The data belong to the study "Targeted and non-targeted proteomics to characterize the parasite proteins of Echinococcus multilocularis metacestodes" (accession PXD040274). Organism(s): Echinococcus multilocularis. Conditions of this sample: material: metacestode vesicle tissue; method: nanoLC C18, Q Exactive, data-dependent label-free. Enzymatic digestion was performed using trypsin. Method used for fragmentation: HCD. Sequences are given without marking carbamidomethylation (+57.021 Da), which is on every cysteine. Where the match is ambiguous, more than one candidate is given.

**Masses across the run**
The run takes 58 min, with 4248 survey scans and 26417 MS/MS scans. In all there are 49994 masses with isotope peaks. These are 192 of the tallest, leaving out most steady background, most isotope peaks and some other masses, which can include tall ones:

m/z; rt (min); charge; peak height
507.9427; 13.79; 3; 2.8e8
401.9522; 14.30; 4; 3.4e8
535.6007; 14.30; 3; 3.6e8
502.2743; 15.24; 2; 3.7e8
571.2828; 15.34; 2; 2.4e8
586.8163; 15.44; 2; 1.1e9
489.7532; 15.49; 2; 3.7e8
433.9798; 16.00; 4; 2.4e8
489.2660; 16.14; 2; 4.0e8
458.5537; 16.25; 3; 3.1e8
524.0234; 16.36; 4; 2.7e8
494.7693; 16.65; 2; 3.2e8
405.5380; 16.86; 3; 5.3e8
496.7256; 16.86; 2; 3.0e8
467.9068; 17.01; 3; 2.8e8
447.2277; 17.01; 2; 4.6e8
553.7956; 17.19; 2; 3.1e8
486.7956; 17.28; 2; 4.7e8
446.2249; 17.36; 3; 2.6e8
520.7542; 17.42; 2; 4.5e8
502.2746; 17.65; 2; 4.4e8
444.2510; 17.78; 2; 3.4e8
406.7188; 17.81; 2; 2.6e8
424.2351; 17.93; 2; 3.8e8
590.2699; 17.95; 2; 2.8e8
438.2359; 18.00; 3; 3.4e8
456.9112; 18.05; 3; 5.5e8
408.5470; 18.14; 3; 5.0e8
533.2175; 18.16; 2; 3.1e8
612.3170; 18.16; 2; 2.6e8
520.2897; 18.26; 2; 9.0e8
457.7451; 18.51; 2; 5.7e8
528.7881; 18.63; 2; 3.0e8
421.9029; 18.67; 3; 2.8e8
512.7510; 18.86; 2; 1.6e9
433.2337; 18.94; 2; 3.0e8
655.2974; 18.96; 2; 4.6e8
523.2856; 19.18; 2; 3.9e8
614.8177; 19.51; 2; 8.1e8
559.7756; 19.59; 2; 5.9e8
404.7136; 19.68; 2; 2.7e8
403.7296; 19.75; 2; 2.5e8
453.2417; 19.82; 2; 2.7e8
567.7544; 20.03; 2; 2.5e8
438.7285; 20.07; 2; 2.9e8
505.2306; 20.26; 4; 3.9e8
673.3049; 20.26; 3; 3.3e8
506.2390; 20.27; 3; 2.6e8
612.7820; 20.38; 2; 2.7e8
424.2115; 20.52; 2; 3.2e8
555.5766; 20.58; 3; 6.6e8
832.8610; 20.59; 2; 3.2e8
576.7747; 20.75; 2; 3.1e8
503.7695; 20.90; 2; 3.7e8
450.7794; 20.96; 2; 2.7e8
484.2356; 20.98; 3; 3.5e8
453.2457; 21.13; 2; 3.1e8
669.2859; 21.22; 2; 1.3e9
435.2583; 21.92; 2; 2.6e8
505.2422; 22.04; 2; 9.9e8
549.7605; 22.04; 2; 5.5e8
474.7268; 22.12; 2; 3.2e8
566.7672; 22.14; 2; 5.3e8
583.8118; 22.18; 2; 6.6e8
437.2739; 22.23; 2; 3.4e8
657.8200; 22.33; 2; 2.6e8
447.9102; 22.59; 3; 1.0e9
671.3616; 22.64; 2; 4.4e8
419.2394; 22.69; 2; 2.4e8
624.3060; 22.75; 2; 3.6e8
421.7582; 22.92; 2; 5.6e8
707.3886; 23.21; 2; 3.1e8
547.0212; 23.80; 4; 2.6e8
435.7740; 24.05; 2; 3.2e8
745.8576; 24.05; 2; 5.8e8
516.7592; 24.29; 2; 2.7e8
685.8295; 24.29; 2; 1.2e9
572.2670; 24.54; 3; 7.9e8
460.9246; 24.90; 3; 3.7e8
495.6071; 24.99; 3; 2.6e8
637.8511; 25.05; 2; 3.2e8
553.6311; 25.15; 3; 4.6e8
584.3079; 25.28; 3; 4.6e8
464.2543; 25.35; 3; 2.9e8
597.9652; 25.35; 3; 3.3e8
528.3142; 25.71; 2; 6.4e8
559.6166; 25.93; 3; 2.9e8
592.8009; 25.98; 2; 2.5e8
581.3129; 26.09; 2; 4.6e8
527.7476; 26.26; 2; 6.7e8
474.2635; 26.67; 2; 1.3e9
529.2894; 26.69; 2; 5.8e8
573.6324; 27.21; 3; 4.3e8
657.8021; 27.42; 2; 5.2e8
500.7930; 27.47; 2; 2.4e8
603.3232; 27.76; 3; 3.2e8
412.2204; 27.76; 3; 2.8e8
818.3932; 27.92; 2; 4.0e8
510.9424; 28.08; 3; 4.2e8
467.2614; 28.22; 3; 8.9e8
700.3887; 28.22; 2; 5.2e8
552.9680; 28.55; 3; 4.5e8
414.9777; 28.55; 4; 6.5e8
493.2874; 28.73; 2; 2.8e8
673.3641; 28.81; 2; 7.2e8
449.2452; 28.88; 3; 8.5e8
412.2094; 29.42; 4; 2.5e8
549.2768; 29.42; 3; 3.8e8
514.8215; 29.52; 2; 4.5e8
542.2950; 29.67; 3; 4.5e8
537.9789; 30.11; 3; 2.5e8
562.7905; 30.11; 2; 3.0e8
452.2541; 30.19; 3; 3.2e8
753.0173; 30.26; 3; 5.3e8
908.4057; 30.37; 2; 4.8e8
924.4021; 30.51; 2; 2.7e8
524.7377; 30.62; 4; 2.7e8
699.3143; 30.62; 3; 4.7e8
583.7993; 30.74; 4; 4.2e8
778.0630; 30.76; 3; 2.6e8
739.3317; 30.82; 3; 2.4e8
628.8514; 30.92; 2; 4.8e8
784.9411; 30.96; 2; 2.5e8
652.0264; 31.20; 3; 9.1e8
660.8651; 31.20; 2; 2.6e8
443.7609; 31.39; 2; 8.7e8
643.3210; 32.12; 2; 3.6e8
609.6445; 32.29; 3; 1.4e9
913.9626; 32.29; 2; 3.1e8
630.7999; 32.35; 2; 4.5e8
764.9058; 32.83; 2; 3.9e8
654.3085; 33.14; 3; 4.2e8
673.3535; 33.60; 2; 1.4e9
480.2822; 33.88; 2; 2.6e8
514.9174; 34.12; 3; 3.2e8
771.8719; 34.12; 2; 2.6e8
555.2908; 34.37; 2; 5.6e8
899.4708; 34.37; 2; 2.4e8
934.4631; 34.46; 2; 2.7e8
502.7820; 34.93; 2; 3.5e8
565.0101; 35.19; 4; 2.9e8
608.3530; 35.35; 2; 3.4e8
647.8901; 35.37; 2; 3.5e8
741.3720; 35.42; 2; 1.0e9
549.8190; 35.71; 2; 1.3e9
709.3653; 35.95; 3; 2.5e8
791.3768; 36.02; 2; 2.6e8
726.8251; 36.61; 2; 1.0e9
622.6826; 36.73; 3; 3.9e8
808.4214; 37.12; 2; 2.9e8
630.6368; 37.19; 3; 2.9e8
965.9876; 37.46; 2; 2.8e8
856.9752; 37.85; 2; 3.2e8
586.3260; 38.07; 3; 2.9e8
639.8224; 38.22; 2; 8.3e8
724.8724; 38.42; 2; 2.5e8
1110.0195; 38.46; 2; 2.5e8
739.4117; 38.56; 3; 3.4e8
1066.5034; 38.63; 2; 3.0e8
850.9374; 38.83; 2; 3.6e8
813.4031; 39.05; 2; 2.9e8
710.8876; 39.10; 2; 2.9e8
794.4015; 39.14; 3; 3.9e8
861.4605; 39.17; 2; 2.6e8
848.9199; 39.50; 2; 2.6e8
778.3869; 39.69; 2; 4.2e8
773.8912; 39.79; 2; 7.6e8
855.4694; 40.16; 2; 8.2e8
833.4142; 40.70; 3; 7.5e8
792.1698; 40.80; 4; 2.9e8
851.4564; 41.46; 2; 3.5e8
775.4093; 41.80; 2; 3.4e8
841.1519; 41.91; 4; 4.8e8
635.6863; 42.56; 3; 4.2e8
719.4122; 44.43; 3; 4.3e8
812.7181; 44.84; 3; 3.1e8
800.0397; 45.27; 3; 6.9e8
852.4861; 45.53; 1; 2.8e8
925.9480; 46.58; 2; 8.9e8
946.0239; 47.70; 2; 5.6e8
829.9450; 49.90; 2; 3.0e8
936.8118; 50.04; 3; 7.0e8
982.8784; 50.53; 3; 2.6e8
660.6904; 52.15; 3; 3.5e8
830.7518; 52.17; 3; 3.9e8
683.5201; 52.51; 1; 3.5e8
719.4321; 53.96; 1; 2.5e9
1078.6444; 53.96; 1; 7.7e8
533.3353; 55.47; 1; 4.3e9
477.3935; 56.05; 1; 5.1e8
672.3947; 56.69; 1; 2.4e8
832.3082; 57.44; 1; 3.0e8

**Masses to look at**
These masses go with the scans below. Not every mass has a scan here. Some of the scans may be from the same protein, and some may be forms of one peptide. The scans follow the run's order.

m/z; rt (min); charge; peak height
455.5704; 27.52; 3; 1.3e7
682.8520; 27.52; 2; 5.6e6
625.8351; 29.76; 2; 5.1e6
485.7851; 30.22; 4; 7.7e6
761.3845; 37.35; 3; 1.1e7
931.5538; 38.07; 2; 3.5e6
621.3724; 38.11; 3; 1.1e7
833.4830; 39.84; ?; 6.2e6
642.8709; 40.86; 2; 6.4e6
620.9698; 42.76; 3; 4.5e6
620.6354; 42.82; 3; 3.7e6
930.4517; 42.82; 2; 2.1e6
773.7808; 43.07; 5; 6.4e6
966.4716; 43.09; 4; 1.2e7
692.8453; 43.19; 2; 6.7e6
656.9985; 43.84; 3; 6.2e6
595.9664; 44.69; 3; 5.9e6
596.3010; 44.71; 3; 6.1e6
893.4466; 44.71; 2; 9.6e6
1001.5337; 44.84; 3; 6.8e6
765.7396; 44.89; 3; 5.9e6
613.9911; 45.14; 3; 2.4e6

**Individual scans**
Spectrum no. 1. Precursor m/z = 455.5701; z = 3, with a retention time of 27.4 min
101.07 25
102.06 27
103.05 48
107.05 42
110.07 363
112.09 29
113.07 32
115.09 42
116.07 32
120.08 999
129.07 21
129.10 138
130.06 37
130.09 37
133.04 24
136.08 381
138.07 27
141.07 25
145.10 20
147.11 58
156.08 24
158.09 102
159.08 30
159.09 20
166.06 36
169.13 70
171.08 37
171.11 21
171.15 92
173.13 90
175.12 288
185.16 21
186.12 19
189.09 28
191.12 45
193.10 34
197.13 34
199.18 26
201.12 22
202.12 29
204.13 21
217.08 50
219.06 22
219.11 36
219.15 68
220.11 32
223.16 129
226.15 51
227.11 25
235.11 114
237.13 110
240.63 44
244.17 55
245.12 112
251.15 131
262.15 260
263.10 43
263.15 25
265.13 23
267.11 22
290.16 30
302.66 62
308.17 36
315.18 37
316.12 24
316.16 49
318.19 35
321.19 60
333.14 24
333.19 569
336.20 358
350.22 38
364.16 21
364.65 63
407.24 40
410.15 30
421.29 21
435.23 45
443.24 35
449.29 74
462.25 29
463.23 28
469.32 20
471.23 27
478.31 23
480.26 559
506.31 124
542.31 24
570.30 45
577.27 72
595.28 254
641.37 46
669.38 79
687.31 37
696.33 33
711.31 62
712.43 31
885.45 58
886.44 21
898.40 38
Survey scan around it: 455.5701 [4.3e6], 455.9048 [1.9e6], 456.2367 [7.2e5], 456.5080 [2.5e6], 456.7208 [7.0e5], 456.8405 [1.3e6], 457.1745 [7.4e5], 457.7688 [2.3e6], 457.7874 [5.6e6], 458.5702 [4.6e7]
Interpreted peaks: 175.12 = y1 +R, 262.15 = y2 +S, 333.19 = y3 +A, 480.26 = y4 +F, 240.63 = y4^2, 595.28 = y5 +D, 696.33 = y6 +T, 336.20 = b3 +VVH, 449.29 = b4 +I, 506.31 = b5 +G, 885.45 = b8 +YTD, 158.09 = y1-NH3, 245.12 = y2-NH3, 315.18 = y3-H2O, 316.16 = y3-NH3, 462.25 = y4-H2O, 463.23 = y4-NH3, 577.27 = y5-H2O, 898.40 = y8-H2O, 318.19 = b3-H2O, 171.15 = a2, 421.29 = a4, 141.07 = internal-AS-H2O, 159.08 = internal-AS, 171.11 = internal-IG, 189.09 = internal-TD-CO, 191.12 = internal-FA-CO, 217.08 = internal-TD, 219.11 = internal-FA, 223.16 = internal-HI-CO, 235.11 = internal-DF-CO, 237.13 = internal-VH, 251.15 = internal-HI, 263.10 = internal-DF, 308.17 = internal-HIG, 350.22 = internal-VHI, 407.24 = internal-VHIG, 471.23 = internal-HIGY, 110.07 = imm H, 112.09 = imm R-NH3, 120.08 = imm F, 136.08 = imm Y
Sequence: VVHIGYTDFASR - high
Source protein: NAD(P) transhydrogenase, mitochondrial (A0A068Y5L2)

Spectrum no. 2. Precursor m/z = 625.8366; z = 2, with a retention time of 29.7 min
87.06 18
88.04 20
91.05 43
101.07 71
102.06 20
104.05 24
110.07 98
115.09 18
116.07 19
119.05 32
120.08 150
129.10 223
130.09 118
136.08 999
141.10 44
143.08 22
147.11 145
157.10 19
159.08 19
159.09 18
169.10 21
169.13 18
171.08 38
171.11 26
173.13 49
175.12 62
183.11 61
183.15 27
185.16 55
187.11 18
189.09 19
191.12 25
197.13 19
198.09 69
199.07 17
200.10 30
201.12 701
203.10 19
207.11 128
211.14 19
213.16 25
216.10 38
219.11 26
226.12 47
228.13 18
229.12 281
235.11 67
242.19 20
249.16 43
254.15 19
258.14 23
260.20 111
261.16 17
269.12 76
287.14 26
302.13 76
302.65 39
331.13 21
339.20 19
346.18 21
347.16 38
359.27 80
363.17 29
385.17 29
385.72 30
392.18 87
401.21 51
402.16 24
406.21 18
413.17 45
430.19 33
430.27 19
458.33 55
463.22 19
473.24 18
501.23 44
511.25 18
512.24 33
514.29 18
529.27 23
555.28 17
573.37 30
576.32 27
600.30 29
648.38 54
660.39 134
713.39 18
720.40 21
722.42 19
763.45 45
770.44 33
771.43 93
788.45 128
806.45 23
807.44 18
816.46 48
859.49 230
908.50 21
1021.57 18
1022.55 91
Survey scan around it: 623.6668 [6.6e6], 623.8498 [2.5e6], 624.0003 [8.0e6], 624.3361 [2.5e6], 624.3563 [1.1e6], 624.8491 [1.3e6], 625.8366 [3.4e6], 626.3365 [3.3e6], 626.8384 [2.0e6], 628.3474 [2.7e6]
Interpreted peaks: 147.11 = y1 +K, 260.20 = y2 +L, 359.27 = y3 +V, 458.33 = y4 +V, 660.39 = y6 +SD, 788.45 = y7 +Q, 859.49 = y8 +A, 1022.55 = y9 +Y, 229.12 = b2 +DL, 392.18 = b3 +Y, 463.22 = b4 +A, 129.10 = y1-H2O, 130.09 = y1-NH3, 242.19 = y2-H2O, 770.44 = y7-H2O, 771.43 = y7-NH3, 385.72 = y7-H2O^2, 88.04 = a1, 201.12 = a2, 185.16 = internal-VL-CO, 198.09 = internal-QS-H2O, 200.10 = internal-AQ, 207.11 = internal-YA-CO, 213.16 = internal-VL, 216.10 = internal-QS, 235.11 = internal-YA, 269.12 = internal-AQS-H2O, 287.14 = internal-AQS, 302.13 = internal-SDV, 331.13 = internal-QSD, 363.17 = internal-YAQ, 401.21 = internal-SDVV, 402.16 = internal-AQSD, 430.19 = internal-QSDV, 101.07 = imm Q, 136.08 = imm Y
Sequence: DLYAQSDVVLK - high
Source protein: NAD(P) transhydrogenase, mitochondrial (A0A068Y5L2)

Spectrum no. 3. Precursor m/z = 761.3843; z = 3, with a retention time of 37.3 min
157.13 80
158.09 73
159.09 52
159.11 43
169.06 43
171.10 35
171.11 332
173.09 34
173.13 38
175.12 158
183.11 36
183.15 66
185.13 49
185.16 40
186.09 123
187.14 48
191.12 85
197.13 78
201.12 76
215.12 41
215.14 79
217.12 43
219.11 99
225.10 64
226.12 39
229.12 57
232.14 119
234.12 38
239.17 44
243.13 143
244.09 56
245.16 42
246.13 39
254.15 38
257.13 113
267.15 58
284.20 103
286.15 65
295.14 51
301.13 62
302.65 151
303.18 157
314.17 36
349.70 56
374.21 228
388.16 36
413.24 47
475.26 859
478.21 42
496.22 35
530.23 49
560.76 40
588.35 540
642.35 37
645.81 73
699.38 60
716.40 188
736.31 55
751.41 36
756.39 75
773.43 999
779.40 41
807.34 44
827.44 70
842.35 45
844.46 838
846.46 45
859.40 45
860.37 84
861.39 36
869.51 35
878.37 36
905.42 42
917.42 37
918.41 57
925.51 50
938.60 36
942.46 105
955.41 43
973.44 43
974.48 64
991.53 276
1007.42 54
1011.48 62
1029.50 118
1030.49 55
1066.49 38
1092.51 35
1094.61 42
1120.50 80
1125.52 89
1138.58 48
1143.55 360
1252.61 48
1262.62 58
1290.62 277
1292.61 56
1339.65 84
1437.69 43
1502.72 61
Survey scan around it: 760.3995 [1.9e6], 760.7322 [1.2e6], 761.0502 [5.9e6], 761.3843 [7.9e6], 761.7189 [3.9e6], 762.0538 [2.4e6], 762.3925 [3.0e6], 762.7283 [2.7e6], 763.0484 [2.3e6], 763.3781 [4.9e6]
Interpreted peaks: 175.12 = y1 +R, 232.14 = y2 +G, 303.18 = y3 +A, 374.21 = y4 +A, 475.26 = y5 +T, 588.35 = y6 +I, 716.40 = y7 +Q, 773.43 = y8 +G, 844.46 = y9 +A, 991.53 = y10 +F, 171.11 = b2 +AV, 284.20 = b3 +I, 413.24 = b4 +E, 642.35 = b7 +AAS, 779.40 = b8 +H, 942.46 = b9 +Y, 1029.50 = b10 +S, 1143.55 = b11 +N, 1290.62 = b12 +F, 645.81 = b12^2, 1437.69 = b13 +F, 158.09 = y1-NH3, 215.12 = y2-NH3, 286.15 = y3-NH3, 699.38 = y7-NH3, 349.70 = y7-H2O^2, 756.39 = y8-NH3, 827.44 = y9-NH3, 1011.48 = b10-H2O, 1125.52 = b11-H2O, 751.41 = a8, 1262.62 = a12, 173.09 = internal-TA, 186.09 = internal-GQ, 187.14 = internal-IT-CO, 191.12 = internal-FA-CO, 197.13 = internal-IT-H2O, 215.14 = internal-IT, 219.11 = internal-FA, 225.10 = internal-SH, 243.13 = internal-IE, 257.13 = internal-AGQ, 267.15 = internal-FF-CO, 295.14 = internal-FF, 301.13 = internal-HY, 314.17 = internal-IEA, 388.16 = internal-SHY, 496.22 = internal-SNFF
Sequence: AVIEAASHYSNFFAGQITAAGR as its M+1 isotope - high
Source protein: NAD(P) transhydrogenase, mitochondrial (A0A068Y5L2)

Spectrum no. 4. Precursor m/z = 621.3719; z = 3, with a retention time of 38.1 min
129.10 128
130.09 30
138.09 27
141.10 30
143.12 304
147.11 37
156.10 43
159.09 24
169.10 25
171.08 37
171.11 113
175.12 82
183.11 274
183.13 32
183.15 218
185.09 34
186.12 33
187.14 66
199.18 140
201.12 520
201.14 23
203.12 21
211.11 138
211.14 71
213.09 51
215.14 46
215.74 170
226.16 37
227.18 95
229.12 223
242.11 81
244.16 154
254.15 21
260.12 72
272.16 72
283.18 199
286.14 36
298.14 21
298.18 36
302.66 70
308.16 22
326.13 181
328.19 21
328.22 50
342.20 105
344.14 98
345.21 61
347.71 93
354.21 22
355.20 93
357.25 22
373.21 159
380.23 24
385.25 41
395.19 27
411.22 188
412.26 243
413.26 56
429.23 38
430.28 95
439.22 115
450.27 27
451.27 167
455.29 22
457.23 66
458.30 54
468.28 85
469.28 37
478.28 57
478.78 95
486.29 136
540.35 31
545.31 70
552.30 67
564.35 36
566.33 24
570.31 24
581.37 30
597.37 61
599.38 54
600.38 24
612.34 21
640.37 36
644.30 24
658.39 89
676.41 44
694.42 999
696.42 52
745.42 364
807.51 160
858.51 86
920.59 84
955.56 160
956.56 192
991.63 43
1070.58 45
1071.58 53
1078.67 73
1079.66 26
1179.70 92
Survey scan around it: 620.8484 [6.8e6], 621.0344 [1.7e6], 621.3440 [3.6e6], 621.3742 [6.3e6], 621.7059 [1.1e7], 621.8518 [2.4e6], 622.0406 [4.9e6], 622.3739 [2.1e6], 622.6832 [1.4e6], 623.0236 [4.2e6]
Interpreted peaks: 147.11 = y1 +K, 244.16 = y2 +P, 412.26 = y4 +PA, 540.35 = y5 +K, 597.37 = y6 +G, 694.42 = y7 +P, 347.71 = y7^2, 807.51 = y8 +I, 920.59 = y9 +L, 991.63 = y10 +A, 1078.67 = y11 +S, 1179.70 = y12 +T, 229.12 = b2 +EV, 344.14 = b3 +D, 457.23 = b4 +I, 570.31 = b5 +I, 858.51 = b17^2, 129.10 = y1-H2O, 130.09 = y1-NH3, 226.16 = y2-H2O, 298.18 = y3-NH3, 211.11 = b2-H2O, 326.13 = b3-H2O, 439.22 = b4-H2O, 552.30 = b5-H2O, 201.12 = a2, 429.23 = a4, 242.11 = internal-TSA-H2O, 254.15 = internal-SAL-H2O, 260.12 = internal-TSA, 272.16 = internal-SAL, 283.18 = internal-PGK, 328.19 = internal-VDI, 328.22 = internal-IIT, 342.20 = internal-DII, 373.21 = internal-ITSA, 380.23 = internal-PGKP, 385.25 = internal-SALI, 451.27 = internal-PGKPA, 455.29 = internal-DIII
Sequence: EVDIIITSALIPGKPAPK - high
Source protein: NAD(P) transhydrogenase, mitochondrial (A0A068Y5L2)
Looks chimeric with: GIDPISLDALAR (2+), giving 171.11 = b2, 175.12 = y1, 286.14 = b3, 430.28 = y4, 658.39 = y6, 745.42 = y7, 955.56 = y9, 1070.58 = y10

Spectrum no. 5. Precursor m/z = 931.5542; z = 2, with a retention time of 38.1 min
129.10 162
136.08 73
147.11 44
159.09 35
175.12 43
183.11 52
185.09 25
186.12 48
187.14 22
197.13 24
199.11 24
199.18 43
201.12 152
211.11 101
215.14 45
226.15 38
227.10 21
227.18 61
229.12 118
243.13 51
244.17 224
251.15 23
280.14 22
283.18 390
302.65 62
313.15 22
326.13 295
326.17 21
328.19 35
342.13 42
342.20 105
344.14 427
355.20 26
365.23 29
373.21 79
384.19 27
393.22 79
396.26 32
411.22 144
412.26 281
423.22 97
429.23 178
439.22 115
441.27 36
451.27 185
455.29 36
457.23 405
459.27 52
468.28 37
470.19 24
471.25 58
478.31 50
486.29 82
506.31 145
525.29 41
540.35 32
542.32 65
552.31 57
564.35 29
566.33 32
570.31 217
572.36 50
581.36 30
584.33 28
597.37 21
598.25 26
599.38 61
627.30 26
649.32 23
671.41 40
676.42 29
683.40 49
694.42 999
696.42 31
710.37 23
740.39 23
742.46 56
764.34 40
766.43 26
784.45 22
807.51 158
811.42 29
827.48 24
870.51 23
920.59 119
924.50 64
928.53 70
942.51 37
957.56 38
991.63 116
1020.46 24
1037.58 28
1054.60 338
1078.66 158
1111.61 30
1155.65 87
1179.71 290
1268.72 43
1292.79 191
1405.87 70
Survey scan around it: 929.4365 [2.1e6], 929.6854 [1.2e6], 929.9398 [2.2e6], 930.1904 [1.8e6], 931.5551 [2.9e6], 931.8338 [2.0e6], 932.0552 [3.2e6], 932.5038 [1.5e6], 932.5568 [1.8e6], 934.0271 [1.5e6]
The same neutral mass as scan 4, at another charge and at about the same time. Recurring here: scan 4's y5, y6, y7, y8, y9, y10, y11 and y12.
Interpreted peaks: 147.11 = y1 +K, 244.17 = y2 +P, 412.26 = y4 +PA, 540.35 = y5 +K, 597.37 = y6 +G, 694.42 = y7 +P, 807.51 = y8 +I, 920.59 = y9 +L, 991.63 = y10 +A, 1078.66 = y11 +S, 1179.71 = y12 +T, 1292.79 = y13 +I, 1405.87 = y14 +I, 229.12 = b2 +EV, 344.14 = b3 +D, 457.23 = b4 +I, 570.31 = b5 +I, 683.40 = b6 +I, 784.45 = b7 +T, 942.51 = b9 +SA, 129.10 = y1-H2O, 226.15 = y2-H2O, 211.11 = b2-H2O, 326.13 = b3-H2O, 439.22 = b4-H2O, 552.31 = b5-H2O, 766.43 = b7-H2O, 924.50 = b9-H2O, 1037.58 = b10-H2O, 201.12 = a2, 429.23 = a4, 542.32 = a5, 186.12 = internal-GK, 187.14 = internal-IT-CO, 197.13 = internal-IT-H2O, 199.18 = internal-II-CO, 215.14 = internal-IT, 227.18 = internal-II, 283.18 = internal-PGK, 328.19 = internal-VDI, 342.20 = internal-DII, 373.21 = internal-ITSA, 441.27 = internal-VDII, 451.27 = internal-PGKPA, 455.29 = internal-DIII
Sequence: EVDIIITSALIPGKPAPK - high
Source protein: NAD(P) transhydrogenase, mitochondrial (A0A068Y5L2)

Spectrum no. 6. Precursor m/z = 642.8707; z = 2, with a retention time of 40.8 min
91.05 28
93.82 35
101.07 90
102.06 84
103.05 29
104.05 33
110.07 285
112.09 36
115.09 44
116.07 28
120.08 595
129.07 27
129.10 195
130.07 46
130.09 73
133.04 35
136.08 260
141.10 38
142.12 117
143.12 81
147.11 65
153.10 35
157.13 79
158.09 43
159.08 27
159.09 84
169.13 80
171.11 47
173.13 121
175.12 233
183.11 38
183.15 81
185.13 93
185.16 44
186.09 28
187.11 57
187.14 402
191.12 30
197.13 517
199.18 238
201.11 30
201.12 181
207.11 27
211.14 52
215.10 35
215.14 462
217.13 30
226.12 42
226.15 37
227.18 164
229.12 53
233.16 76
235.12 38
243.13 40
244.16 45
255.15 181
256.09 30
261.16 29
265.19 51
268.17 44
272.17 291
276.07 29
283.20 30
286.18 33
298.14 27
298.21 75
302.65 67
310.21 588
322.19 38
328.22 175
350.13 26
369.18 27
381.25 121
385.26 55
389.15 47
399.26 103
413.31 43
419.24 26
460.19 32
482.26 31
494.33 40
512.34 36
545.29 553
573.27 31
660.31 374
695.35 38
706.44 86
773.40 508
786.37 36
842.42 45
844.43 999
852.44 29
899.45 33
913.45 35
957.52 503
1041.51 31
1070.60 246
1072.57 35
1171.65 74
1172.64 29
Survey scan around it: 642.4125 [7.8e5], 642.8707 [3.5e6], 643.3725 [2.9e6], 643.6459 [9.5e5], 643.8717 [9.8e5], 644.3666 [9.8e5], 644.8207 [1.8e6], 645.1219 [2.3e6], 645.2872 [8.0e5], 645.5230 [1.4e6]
Interpreted peaks: 175.12 = y1 +R, 272.17 = y2 +P, 385.26 = y3 +I, 545.29 = y4 +C, 660.31 = y5 +D, 773.40 = y6 +L, 844.43 = y7 +A, 957.52 = y8 +L, 1070.60 = y9 +L, 1171.65 = y10 +T, 215.14 = b2 +IT, 328.22 = b3 +L, 512.34 = b5 +LA, 158.09 = y1-NH3, 255.15 = y2-NH3, 197.13 = b2-H2O, 310.21 = b3-H2O, 494.33 = b5-H2O, 187.14 = a2, 157.13 = internal-LA-CO, 183.15 = internal-IP-CO, 185.13 = internal-LA, 199.18 = internal-LL-CO, 201.12 = internal-LD-CO, 211.14 = internal-IP, 227.18 = internal-LL, 229.12 = internal-LD, 276.07 = internal-DC, 298.21 = internal-LLA, 389.15 = internal-LDC, 399.26 = internal-TLLA, 460.19 = internal-ALDC, 112.09 = imm R-NH3, 133.04 = imm C(cam)
Sequence: ITLLALDCIPR - high
Source protein: NAD(P) transhydrogenase, mitochondrial (A0A068Y5L2)

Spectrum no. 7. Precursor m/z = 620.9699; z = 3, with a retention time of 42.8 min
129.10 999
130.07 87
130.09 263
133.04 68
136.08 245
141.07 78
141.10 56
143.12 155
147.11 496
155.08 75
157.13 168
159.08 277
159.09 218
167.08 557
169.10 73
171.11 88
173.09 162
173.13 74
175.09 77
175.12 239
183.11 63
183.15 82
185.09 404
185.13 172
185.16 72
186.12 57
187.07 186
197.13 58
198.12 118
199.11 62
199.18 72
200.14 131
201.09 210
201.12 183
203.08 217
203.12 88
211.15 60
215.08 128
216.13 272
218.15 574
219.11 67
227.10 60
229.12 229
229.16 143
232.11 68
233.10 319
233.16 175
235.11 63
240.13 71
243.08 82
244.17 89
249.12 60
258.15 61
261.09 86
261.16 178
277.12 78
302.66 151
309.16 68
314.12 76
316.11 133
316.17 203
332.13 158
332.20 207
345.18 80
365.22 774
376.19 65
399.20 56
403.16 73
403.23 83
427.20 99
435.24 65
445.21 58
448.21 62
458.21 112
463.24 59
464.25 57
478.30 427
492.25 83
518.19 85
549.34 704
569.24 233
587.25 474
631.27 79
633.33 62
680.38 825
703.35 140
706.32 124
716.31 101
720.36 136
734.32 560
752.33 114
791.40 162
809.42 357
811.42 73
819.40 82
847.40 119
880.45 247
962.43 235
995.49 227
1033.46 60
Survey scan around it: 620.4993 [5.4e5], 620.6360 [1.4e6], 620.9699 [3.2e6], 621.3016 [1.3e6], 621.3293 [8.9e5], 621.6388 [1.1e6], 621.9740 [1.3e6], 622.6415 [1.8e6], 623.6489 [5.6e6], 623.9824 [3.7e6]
Interpreted peaks: 147.11 = y1 +K, 218.15 = y2 +A, 365.22 = y3 +F, 183.11 = y3^2, 478.30 = y4 +L, 549.34 = y5 +A, 680.38 = y6 +M, 809.42 = y7 +E, 880.45 = y8 +A, 995.49 = y9 +D, 261.09 = b2 +EM, 752.33 = b6, 129.10 = y1-H2O, 130.09 = y1-NH3, 200.14 = y2-H2O, 201.12 = y2-NH3, 243.08 = b2-H2O, 458.21 = b4-H2O, 587.25 = b5-H2O, 734.32 = b6-H2O, 847.40 = b7-H2O, 962.43 = b8-H2O, 233.10 = a2, 157.13 = internal-AL-CO, 159.08 = internal-DA-CO, 173.09 = internal-AE-CO, 175.09 = internal-MA-CO, 185.13 = internal-AL, 187.07 = internal-DA, 198.12 = internal-SK-H2O, 201.09 = internal-AE, 203.08 = internal-MA, 216.13 = internal-SK, 219.11 = internal-FA, 229.12 = internal-LD, 233.16 = internal-FL-CO, 240.13 = internal-KE-H2O, 249.12 = internal-EF-CO, 258.15 = internal-KE, 261.16 = internal-FL, 277.12 = internal-EF, 314.12 = internal-AEM-H2O, 316.17 = internal-MAL, 332.13 = internal-AEM, 332.20 = internal-ALF, 345.18 = internal-SKE, 376.19 = internal-FLD, 403.16 = internal-AEMA, 403.23 = internal-ALFA, 445.21 = internal-EMAL, 463.24 = internal-MALF, 492.25 = internal-SKEF
Sequence: EMSKEFLDAEMALFAK as its M+1 isotope - high
Source protein: NAD(P) transhydrogenase, mitochondrial (A0A068Y5L2)

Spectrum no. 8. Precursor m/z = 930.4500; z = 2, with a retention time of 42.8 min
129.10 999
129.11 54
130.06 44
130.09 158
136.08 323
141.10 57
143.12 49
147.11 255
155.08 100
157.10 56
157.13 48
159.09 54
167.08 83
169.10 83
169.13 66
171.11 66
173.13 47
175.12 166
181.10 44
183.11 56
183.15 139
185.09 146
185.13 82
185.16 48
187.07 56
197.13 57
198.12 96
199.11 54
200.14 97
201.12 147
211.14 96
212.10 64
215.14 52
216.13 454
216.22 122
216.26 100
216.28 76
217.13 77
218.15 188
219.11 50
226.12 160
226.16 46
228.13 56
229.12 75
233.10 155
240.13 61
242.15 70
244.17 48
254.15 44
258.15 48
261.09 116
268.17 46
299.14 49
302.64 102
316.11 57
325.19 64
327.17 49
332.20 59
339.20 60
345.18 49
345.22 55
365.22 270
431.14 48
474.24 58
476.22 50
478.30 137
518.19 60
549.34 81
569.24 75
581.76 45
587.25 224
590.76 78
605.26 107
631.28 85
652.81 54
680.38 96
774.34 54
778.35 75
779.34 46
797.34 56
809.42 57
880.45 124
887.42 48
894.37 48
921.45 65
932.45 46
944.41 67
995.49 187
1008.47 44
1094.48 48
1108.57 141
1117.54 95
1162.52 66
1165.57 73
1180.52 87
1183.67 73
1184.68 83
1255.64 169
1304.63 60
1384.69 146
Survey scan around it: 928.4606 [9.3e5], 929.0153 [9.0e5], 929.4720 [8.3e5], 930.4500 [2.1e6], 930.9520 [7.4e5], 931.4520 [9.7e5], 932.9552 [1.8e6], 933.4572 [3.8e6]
Interpreted peaks: 147.11 = y1 +K, 218.15 = y2 +A, 365.22 = y3 +F, 478.30 = y4 +L, 549.34 = y5 +A, 680.38 = y6 +M, 809.42 = y7 +E, 880.45 = y8 +A, 995.49 = y9 +D, 1108.57 = y10 +L, 1255.64 = y11 +F, 1384.69 = y12 +E, 261.09 = b2 +EM, 476.22 = b4 +SK, 605.26 = b5 +E, 1180.52 = b10, 590.76 = b10^2, 129.10 = y1-H2O, 130.09 = y1-NH3, 200.14 = y2-H2O, 201.12 = y2-NH3, 587.25 = b5-H2O, 1162.52 = b10-H2O, 581.76 = b10-H2O^2, 233.10 = a2, 921.45 = p-H2O^2, 316.11 = internal-DAE, 327.17 = internal-SKE-H2O, 332.20 = internal-ALF, 345.18 = internal-SKE
Sequence: EMSKEFLDAEMALFAK - high
Source protein: NAD(P) transhydrogenase, mitochondrial (A0A068Y5L2)

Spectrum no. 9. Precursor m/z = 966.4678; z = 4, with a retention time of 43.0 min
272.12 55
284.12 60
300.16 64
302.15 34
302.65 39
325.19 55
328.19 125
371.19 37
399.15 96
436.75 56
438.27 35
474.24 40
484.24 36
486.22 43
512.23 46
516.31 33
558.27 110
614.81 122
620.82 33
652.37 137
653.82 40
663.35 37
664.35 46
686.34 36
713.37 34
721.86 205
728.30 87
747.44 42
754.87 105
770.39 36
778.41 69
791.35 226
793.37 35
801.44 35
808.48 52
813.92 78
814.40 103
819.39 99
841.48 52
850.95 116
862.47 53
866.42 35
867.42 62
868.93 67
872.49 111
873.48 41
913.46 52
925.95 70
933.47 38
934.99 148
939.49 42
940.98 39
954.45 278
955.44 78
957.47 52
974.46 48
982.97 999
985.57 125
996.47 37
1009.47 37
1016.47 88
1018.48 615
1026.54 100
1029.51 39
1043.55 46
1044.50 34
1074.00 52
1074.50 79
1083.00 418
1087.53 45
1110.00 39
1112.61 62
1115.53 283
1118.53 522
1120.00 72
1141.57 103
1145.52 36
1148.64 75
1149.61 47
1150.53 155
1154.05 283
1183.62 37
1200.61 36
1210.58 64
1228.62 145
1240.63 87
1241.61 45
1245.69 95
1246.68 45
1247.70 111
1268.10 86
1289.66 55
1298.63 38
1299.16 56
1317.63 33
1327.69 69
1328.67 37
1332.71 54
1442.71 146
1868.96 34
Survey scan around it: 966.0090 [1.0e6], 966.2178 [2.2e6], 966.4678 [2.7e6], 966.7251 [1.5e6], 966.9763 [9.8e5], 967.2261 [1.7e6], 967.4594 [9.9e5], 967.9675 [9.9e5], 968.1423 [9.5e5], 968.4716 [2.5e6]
Interpreted peaks: 474.24 = y5, 867.42 = y8 +MYV, 1150.53 = y11 +PGE, 653.82 = y12^2 +R, 754.87 = y14^2 +TT, 819.39 = y15^2 +E, 868.93 = y16^2 +V, 925.95 = y17^2 +N, 954.45 = y18^2 +G, 982.97 = y19^2 +G, 1018.48 = y20^2 +A, 1083.00 = y21^2 +E, 1118.53 = y22^2 +A, 1154.05 = y23^2 +A, 1210.58 = y24^2 +L, 1268.10 = y25^2 +D, 1317.63 = y26^2 +V, 302.15 = b3 +AMV, 791.35 = b7, 1016.47 = b10 +PGA, 1115.53 = b11 +V, 558.27 = b11^2, 1228.62 = b12 +I, 614.81 = b12^2, 1327.69 = b13 +V, 664.35 = b13^2, 1442.71 = b14 +D, 721.86 = b14^2, 778.41 = b15^2 +L, 813.92 = b16^2 +A, 974.46 = y19-NH3^2, 1009.47 = y20-H2O^2, 1074.00 = y21-H2O^2, 1074.50 = y21-NH3^2, 1110.00 = y22-NH3^2, 1145.52 = y23-NH3^2, 1087.53 = a11, 272.12 = internal-AAE, 284.12 = internal-PGE, 300.16 = internal-DLA, 325.19 = internal-PGAV, 328.19 = internal-IVD, 371.19 = internal-DLAA, 438.27 = internal-PGAVI
Sequence: AMVDSMRPGAVIVDLAAEAGGNVETTRPGEMYVGGANR as its M+1 isotope - fairly high
Source protein: NAD(P) transhydrogenase, mitochondrial (A0A068Y5L2)

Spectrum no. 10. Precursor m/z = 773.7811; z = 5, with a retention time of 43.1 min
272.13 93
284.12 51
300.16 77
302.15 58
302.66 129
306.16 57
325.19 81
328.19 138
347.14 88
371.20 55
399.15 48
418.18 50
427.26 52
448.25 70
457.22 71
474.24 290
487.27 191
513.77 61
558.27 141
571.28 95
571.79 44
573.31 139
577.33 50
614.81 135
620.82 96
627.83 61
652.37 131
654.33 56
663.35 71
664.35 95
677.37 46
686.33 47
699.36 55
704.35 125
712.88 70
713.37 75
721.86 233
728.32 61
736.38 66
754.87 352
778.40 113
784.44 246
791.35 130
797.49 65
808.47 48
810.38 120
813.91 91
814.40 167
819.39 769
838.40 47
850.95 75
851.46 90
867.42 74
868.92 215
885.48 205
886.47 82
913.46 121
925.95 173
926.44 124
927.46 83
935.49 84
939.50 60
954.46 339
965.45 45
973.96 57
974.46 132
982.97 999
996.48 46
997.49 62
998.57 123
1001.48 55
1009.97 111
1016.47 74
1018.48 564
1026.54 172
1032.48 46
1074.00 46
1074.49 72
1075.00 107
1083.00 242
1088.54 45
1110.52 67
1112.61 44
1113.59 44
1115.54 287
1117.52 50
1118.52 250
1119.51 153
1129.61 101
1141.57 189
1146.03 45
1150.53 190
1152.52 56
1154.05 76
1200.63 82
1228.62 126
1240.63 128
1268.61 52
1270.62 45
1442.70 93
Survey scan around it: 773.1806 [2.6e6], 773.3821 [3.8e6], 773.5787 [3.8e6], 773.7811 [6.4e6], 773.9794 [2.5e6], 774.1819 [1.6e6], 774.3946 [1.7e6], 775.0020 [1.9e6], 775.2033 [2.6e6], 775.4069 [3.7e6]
Interpreted peaks: 474.24 = y5, 573.31 = y6 +V, 736.38 = y7 +Y, 867.42 = y8 +M, 1150.53 = y11 +PGE, 704.35 = y13^2 +TR, 754.87 = y14^2 +T, 819.39 = y15^2 +E, 868.92 = y16^2 +V, 925.95 = y17^2 +N, 954.46 = y18^2 +G, 982.97 = y19^2 +G, 1018.48 = y20^2 +A, 1083.00 = y21^2 +E, 1118.52 = y22^2 +A, 1154.05 = y23^2 +A, 302.15 = b3 +AMV, 791.35 = b7, 1016.47 = b10 +PGA, 1115.54 = b11 +V, 558.27 = b11^2, 1228.62 = b12 +I, 614.81 = b12^2, 664.35 = b13^2 +V, 1442.70 = b14 +D, 721.86 = b14^2, 778.40 = b15^2 +L, 813.91 = b16^2 +A, 457.22 = y5-NH3, 810.38 = y15-H2O^2, 973.96 = y19-H2O^2, 974.46 = y19-NH3^2, 1009.97 = y20-NH3^2, 1074.00 = y21-H2O^2, 1074.49 = y21-NH3^2, 997.49 = b21-H2O^2, 272.13 = internal-AAE, 284.12 = internal-PGE, 325.19 = internal-PGAV, 328.19 = internal-IVD, 371.20 = internal-DLAA, 427.26 = internal-VIVD, 1075.00 = y21-NH3^2 iso1
Sequence: AMVDSMRPGAVIVDLAAEAGGNVETTRPGEMYVGGANR as its M+3 isotope - high
Source protein: NAD(P) transhydrogenase, mitochondrial (A0A068Y5L2)

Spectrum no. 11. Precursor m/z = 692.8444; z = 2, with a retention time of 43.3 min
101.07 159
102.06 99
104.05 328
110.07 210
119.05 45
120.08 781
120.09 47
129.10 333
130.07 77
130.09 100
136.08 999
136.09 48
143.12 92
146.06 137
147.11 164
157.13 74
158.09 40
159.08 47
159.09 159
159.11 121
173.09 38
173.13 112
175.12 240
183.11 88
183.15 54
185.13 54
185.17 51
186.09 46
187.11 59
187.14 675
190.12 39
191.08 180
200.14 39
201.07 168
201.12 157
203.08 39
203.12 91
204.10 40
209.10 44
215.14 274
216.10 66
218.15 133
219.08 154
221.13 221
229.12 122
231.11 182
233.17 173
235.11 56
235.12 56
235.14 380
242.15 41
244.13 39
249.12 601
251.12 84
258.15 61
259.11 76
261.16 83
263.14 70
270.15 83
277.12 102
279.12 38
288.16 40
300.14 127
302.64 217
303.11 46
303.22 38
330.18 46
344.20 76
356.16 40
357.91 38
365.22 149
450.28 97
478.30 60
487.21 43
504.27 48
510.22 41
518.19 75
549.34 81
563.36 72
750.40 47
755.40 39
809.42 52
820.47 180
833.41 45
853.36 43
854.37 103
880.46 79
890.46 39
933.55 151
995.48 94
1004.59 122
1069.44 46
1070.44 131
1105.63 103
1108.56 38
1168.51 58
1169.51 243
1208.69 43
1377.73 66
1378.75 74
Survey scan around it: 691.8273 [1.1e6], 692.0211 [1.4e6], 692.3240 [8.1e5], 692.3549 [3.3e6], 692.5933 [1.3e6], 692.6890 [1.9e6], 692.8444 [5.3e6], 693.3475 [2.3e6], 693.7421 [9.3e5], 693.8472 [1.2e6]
Compared with scan 8, this peptide measures about 475.21 Da lighter. The peaks in common include scan 8's y2, y3, y4, y5, y7, y8, y9 and y10.
Interpreted peaks: 147.11 = y1 +K, 218.15 = y2 +A, 365.22 = y3 +F, 478.30 = y4 +L, 549.34 = y5 +A, 809.42 = y7 +EM, 880.46 = y8 +A, 995.48 = y9 +D, 1108.56 = y10 +L, 277.12 = b2 +EF, 129.10 = y1-H2O, 130.09 = y1-NH3, 200.14 = y2-H2O, 201.12 = y2-NH3, 259.11 = b2-H2O, 487.21 = b4-H2O, 102.06 = a1, 249.12 = a2, 104.05 = imm M, 120.08 = imm F
Sequence: EFLDAEMALFAK - high
Source protein: NAD(P) transhydrogenase, mitochondrial (A0A068Y5L2)
Looks chimeric with: MSVTFMGNTTAIQEIFKR (3+), giving 175.12 = y1, 219.08 = b2, 303.22 = y2, 450.28 = y3, 563.36 = y4, 820.47 = y6, 933.55 = y7, 1004.59 = y8, 1105.63 = y9

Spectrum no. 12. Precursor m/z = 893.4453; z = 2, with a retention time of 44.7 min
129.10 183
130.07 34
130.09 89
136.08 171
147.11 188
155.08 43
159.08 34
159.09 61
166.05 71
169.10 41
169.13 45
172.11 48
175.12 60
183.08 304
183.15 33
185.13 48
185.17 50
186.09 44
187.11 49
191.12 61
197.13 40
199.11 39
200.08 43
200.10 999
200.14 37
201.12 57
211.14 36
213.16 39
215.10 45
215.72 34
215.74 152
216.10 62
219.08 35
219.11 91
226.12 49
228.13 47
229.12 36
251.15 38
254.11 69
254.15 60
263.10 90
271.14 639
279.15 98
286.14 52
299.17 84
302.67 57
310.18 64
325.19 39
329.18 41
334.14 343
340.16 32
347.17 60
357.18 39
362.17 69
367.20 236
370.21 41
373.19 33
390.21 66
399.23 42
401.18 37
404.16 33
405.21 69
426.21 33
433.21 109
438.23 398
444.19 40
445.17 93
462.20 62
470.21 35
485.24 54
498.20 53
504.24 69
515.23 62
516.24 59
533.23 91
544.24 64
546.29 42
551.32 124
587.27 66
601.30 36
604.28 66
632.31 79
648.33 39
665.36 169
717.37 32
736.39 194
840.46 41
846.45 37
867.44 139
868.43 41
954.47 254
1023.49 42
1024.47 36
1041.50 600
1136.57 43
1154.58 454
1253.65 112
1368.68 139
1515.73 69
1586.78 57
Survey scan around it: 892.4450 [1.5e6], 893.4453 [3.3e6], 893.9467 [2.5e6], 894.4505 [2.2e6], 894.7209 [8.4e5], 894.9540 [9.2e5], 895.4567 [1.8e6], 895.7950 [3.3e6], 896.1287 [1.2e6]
Interpreted peaks: 147.11 = y1 +K, 310.18 = y2 +Y, 367.20 = y3 +G, 438.23 = y4 +A, 551.32 = y5 +I, 665.36 = y6 +N, 736.39 = y7 +A, 867.44 = y8 +M, 954.47 = y9 +S, 1041.50 = y10 +S, 1154.58 = y11 +L, 1253.65 = y12 +V, 1368.68 = y13 +D, 1586.78 = y15 +AF, 200.10 = b2 +AQ, 271.14 = b3 +A, 533.23 = b5 +FD, 632.31 = b6 +V, 129.10 = y1-H2O, 130.09 = y1-NH3, 648.33 = y6-NH3, 1023.49 = y10-H2O, 1024.47 = y10-NH3, 1136.57 = y11-H2O, 183.08 = b2-NH3, 254.11 = b3-NH3, 401.18 = b4-NH3, 515.23 = b5-H2O, 172.11 = a2, 185.13 = internal-IA, 185.17 = internal-VL-CO, 186.09 = internal-AN, 187.11 = internal-DV-CO, 191.12 = internal-AF-CO, 201.12 = internal-LS, 213.16 = internal-VL, 215.10 = internal-DV, 219.08 = internal-SM, 219.11 = internal-AF, 228.13 = internal-NI, 263.10 = internal-FD, 299.17 = internal-ANI, 334.14 = internal-AFD, 347.17 = internal-QAF, 362.17 = internal-FDV, 370.21 = internal-ANIA, 405.21 = internal-IAGY, 433.21 = internal-AFDV, 462.20 = internal-QAFD, 136.08 = imm Y
Sequence: AQAFDVLSSMANIAGYK - high
Source protein: NAD(P) transhydrogenase, mitochondrial (A0A068Y5L2)

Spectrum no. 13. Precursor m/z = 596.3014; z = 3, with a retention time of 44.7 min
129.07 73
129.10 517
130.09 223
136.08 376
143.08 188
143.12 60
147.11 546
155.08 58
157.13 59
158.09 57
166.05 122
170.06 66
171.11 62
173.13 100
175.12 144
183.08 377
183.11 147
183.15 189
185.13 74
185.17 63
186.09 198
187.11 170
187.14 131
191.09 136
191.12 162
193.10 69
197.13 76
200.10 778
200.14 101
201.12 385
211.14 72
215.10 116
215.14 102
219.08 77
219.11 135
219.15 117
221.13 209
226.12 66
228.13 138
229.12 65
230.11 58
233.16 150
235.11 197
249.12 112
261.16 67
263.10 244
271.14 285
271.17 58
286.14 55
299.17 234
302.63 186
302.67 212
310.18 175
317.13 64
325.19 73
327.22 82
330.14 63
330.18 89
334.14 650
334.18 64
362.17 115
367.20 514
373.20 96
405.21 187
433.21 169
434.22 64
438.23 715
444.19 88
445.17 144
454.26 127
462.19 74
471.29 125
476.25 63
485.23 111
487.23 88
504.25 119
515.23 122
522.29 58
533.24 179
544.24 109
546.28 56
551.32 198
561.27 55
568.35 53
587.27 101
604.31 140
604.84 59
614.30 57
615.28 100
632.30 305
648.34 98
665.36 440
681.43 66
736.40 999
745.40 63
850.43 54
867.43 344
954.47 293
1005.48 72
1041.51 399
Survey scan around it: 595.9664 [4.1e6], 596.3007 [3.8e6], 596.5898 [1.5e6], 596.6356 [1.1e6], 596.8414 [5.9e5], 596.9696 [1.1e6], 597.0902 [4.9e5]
Interpreted peaks: 147.11 = y1 +K, 310.18 = y2 +Y, 367.20 = y3 +G, 438.23 = y4 +A, 551.32 = y5 +I, 665.36 = y6 +N, 736.40 = y7 +A, 867.43 = y8 +M, 954.47 = y9 +S, 1041.51 = y10 +S, 200.10 = b2 +AQ, 271.14 = b3 +A, 533.24 = b5 +FD, 632.30 = b6 +V, 129.10 = y1-H2O, 130.09 = y1-NH3, 648.34 = y6-NH3, 183.08 = b2-NH3, 515.23 = b5-H2O, 614.30 = b6-H2O, 615.28 = b6-NH3, 604.31 = a6, 129.07 = internal-AG, 157.13 = internal-IA-CO, 158.09 = internal-AN-CO, 173.13 = internal-LS-CO, 183.11 = internal-LS-H2O, 185.13 = internal-IA, 186.09 = internal-AN, 187.11 = internal-DV-CO, 191.09 = internal-SM-CO, 191.12 = internal-AF-CO, 200.14 = internal-NI-CO, 201.12 = internal-LS, 215.10 = internal-DV, 219.08 = internal-SM, 219.11 = internal-AF, 228.13 = internal-NI, 235.11 = internal-FD-CO, 263.10 = internal-FD, 299.17 = internal-ANI, 317.13 = internal-MAN, 334.14 = internal-AFD, 362.17 = internal-FDV, 405.21 = internal-IAGY, 433.21 = internal-AFDV, 136.08 = imm Y
Sequence: AQAFDVLSSMANIAGYK as its M+1 isotope - high
Source protein: NAD(P) transhydrogenase, mitochondrial (A0A068Y5L2)

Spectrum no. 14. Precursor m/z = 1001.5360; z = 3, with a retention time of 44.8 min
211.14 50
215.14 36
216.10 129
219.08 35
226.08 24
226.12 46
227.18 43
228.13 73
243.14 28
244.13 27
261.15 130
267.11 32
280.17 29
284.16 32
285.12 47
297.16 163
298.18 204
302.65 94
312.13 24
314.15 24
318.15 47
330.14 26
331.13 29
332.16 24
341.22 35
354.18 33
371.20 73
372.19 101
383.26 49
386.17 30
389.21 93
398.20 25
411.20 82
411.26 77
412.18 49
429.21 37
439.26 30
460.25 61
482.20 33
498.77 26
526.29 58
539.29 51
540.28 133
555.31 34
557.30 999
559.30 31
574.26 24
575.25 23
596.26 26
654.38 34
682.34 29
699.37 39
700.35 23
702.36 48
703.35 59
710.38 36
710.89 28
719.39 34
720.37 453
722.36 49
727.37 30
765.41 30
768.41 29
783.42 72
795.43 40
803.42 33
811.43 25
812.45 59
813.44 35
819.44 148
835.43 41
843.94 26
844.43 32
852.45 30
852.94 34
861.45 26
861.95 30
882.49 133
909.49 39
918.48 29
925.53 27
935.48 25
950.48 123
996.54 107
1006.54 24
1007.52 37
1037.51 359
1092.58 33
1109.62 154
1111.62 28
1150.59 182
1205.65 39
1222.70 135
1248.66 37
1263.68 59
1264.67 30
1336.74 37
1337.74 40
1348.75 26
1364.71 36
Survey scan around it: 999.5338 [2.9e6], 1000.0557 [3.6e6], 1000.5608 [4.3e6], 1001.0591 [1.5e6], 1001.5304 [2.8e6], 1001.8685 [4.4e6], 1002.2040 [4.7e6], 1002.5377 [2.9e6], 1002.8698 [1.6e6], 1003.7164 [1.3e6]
Interpreted peaks: 261.15 = y2 +NK, 389.21 = y3 +Q, 460.25 = y4 +A, 557.30 = y5 +P, 720.37 = y6 +Y, 819.44 = y7 +V, 950.48 = y8 +M, 1037.51 = y9 +S, 1150.59 = y10 +I, 1263.68 = y11 +L, 1364.71 = y12 +T, 298.18 = b3 +SPL, 411.26 = b4 +I, 526.29 = b5 +D, 654.38 = b6 +K, 783.42 = b7 +E, 882.49 = b8 +V, 996.54 = b9 +N, 498.77 = b9^2, 1109.62 = b10 +L, 555.31 = b10^2, 1222.70 = b11 +L, 1336.74 = b12 +N, 719.39 = b13^2 +T, 1092.58 = b20^2, 244.13 = y2-NH3, 371.20 = y3-H2O, 372.19 = y3-NH3, 540.28 = y5-NH3, 703.35 = y6-NH3, 280.17 = b3-H2O, 765.41 = b7-H2O, 710.89 = b13-NH3^2, 811.43 = b15-NH3^2, 861.45 = b16-H2O^2, 861.95 = b16-NH3^2, 918.48 = b17-NH3^2, 383.26 = a4, 211.14 = internal-PL, 215.14 = internal-TL, 216.10 = internal-NT, 219.08 = internal-SM, 227.18 = internal-LI, 228.13 = internal-NL, 297.16 = internal-PAQ, 312.13 = internal-NTN-H2O, 314.15 = internal-ISM-H2O, 318.15 = internal-SMV, 330.14 = internal-NTN, 332.16 = internal-ISM, 341.22 = internal-NLL, 411.20 = internal-PAQN, 439.26 = internal-PLID, 1337.74 = b12 iso1
Sequence: SPLIDKEVNLLNTNSTLISMVYPAQNK - high
Source protein: NAD(P) transhydrogenase, mitochondrial (A0A068Y5L2)

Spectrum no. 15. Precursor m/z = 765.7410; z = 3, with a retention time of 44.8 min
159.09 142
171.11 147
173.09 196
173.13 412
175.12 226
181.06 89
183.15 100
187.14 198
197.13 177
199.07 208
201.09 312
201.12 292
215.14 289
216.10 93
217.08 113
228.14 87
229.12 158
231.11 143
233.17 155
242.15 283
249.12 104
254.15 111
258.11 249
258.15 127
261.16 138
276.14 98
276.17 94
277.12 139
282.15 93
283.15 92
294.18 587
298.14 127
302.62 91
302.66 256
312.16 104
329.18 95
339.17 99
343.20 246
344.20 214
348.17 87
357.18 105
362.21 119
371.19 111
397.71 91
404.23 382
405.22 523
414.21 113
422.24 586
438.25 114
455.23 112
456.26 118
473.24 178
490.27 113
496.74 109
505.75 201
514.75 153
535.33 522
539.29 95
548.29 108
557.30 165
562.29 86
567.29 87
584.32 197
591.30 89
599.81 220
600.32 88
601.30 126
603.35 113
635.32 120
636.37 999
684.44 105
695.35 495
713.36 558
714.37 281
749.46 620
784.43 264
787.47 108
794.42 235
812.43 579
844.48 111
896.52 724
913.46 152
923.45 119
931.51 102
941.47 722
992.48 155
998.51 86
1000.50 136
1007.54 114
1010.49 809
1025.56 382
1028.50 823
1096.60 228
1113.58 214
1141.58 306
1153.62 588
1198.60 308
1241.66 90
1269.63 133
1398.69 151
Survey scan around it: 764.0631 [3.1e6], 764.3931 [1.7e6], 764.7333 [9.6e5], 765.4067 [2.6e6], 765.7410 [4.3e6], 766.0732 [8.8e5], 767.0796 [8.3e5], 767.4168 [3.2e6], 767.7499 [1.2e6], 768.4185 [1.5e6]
Interpreted peaks: 294.18 = y2 +FK, 422.24 = y3 +Q, 535.33 = y4 +I, 636.37 = y5 +T, 749.46 = y6 +L, 896.52 = y7 +F, 1025.56 = y8 +E, 1096.60 = y9 +A, 1153.62 = y10 +G, 201.09 = b2 +EA, 456.26 = b4 +VR, 713.36 = b6 +EQ, 357.18 = b6^2, 812.43 = b7 +V, 941.47 = b8 +E, 1028.50 = b9 +S, 514.75 = b9^2, 1141.58 = b10 +L, 1198.60 = b11 +G, 599.81 = b11^2, 1269.63 = b12 +A, 635.32 = b12^2, 1398.69 = b13 +E, 276.17 = y2-H2O, 404.23 = y3-H2O, 405.22 = y3-NH3, 282.15 = b3-H2O, 438.25 = b4-H2O, 567.29 = b5-H2O, 695.35 = b6-H2O, 794.42 = b7-H2O, 397.71 = b7-H2O^2, 923.45 = b8-H2O, 1010.49 = b9-H2O, 505.75 = b9-H2O^2, 562.29 = b10-H2O^2, 591.30 = b11-NH3^2, 173.09 = a2, 784.43 = a7, 1000.50 = a9, 1113.58 = a10, 171.11 = internal-AV, 173.13 = internal-SL-CO, 187.14 = internal-LT-CO, 197.13 = internal-LT-H2O, 199.07 = internal-ES-H2O, 201.12 = internal-SL, 215.14 = internal-LT, 217.08 = internal-ES, 228.14 = internal-QV, 229.12 = internal-VE, 233.17 = internal-FL-CO, 242.15 = internal-IQ, 249.12 = internal-EF-CO, 258.11 = internal-EQ, 258.15 = internal-SLG, 261.16 = internal-FL, 276.14 = internal-QF, 277.12 = internal-EF, 329.18 = internal-SLGA, 343.20 = internal-TIQ, 344.20 = internal-FLT-H2O, 362.21 = internal-FLT, 371.19 = internal-LGAE, 414.21 = internal-REQ, 490.27 = internal-TIQF
Sequence: EAVREQVESLGAEFLTIQFK as its M+1 isotope - high
Source protein: NAD(P) transhydrogenase, mitochondrial (A0A068Y5L2)

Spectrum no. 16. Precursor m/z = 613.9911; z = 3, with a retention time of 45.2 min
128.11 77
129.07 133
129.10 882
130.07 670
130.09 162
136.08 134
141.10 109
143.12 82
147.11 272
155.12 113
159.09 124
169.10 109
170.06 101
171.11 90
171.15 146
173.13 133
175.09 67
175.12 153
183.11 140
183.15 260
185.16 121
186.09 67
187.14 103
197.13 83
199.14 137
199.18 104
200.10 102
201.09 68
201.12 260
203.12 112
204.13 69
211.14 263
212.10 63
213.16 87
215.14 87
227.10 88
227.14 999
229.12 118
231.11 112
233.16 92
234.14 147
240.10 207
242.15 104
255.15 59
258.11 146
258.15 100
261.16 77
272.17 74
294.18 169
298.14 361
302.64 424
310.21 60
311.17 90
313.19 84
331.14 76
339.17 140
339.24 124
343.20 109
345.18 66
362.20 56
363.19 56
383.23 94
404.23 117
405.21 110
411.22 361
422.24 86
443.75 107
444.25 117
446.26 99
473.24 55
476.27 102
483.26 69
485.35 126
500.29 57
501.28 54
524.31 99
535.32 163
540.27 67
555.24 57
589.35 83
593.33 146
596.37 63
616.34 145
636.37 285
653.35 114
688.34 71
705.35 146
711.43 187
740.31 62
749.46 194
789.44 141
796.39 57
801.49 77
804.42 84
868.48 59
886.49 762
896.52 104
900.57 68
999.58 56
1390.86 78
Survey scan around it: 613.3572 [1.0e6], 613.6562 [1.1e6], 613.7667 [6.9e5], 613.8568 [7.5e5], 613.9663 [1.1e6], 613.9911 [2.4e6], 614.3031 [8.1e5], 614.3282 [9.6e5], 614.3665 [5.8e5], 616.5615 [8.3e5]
Interpreted peaks: 147.11 = y1 +K, 294.18 = y2 +F, 422.24 = y3 +Q, 535.32 = y4 +I, 636.37 = y5 +T, 749.46 = y6 +L, 896.52 = y7 +F, 258.11 = b2 +EQ, 129.10 = y1-H2O, 130.09 = y1-NH3, 404.23 = y3-H2O, 405.21 = y3-NH3, 240.10 = b2-H2O, 339.17 = b3-H2O, 555.24 = b5-H2O, 796.39 = b8-H2O
Sequence: EQVESLGAEFLTIQFK as its M+1 isotope - fairly high
Source protein: NAD(P) transhydrogenase, mitochondrial (A0A068Y5L2)

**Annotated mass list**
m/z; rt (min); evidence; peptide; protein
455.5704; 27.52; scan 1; VVHIGYTDFASR; NAD(P) transhydrogenase, mitochondrial (A0A068Y5L2)
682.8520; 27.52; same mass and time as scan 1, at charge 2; VVHIGYTDFASR; NAD(P) transhydrogenase, mitochondrial (A0A068Y5L2)
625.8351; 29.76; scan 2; DLYAQSDVVLK; NAD(P) transhydrogenase, mitochondrial (A0A068Y5L2)
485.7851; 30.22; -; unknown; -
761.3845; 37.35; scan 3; AVIEAASHYSNFFAGQITAAGR as its M+1 isotope; NAD(P) transhydrogenase, mitochondrial (A0A068Y5L2)
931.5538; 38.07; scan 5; EVDIIITSALIPGKPAPK; NAD(P) transhydrogenase, mitochondrial (A0A068Y5L2)
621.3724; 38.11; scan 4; EVDIIITSALIPGKPAPK; NAD(P) transhydrogenase, mitochondrial (A0A068Y5L2)
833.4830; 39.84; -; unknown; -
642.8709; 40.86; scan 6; ITLLALDCIPR; NAD(P) transhydrogenase, mitochondrial (A0A068Y5L2)
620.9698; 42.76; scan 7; EMSKEFLDAEMALFAK as its M+1 isotope; NAD(P) transhydrogenase, mitochondrial (A0A068Y5L2)
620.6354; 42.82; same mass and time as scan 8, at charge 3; EMSKEFLDAEMALFAK; NAD(P) transhydrogenase, mitochondrial (A0A068Y5L2)
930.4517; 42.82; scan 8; EMSKEFLDAEMALFAK; NAD(P) transhydrogenase, mitochondrial (A0A068Y5L2)
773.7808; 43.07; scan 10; AMVDSMRPGAVIVDLAAEAGGNVETTRPGEMYVGGANR as its M+3 isotope; NAD(P) transhydrogenase, mitochondrial (A0A068Y5L2)
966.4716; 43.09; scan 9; AMVDSMRPGAVIVDLAAEAGGNVETTRPGEMYVGGANR as its M+1 isotope; NAD(P) transhydrogenase, mitochondrial (A0A068Y5L2)
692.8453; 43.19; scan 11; EFLDAEMALFAK; NAD(P) transhydrogenase, mitochondrial (A0A068Y5L2)
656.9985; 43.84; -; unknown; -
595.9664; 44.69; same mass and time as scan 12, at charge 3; AQAFDVLSSMANIAGYK; NAD(P) transhydrogenase, mitochondrial (A0A068Y5L2)
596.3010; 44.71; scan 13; AQAFDVLSSMANIAGYK as its M+1 isotope; NAD(P) transhydrogenase, mitochondrial (A0A068Y5L2)
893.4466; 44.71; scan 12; AQAFDVLSSMANIAGYK; NAD(P) transhydrogenase, mitochondrial (A0A068Y5L2)
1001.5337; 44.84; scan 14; SPLIDKEVNLLNTNSTLISMVYPAQNK; NAD(P) transhydrogenase, mitochondrial (A0A068Y5L2)
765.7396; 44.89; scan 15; EAVREQVESLGAEFLTIQFK as its M+1 isotope; NAD(P) transhydrogenase, mitochondrial (A0A068Y5L2)
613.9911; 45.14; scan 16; EQVESLGAEFLTIQFK as its M+1 isotope; NAD(P) transhydrogenase, mitochondrial (A0A068Y5L2)

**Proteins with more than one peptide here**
- Scans 1, 2, 3, 4, 5, 6, 7, 8, 9, 10, 11, 12, 13, 14, 15 and 16: 12 peptides of NAD(P) transhydrogenase, mitochondrial (A0A068Y5L2). These scans cover residues 108-118, 121-147, 158-168, 172-210, 246-265, 277-292, 296-313 and 318-367 of its 1078 residues.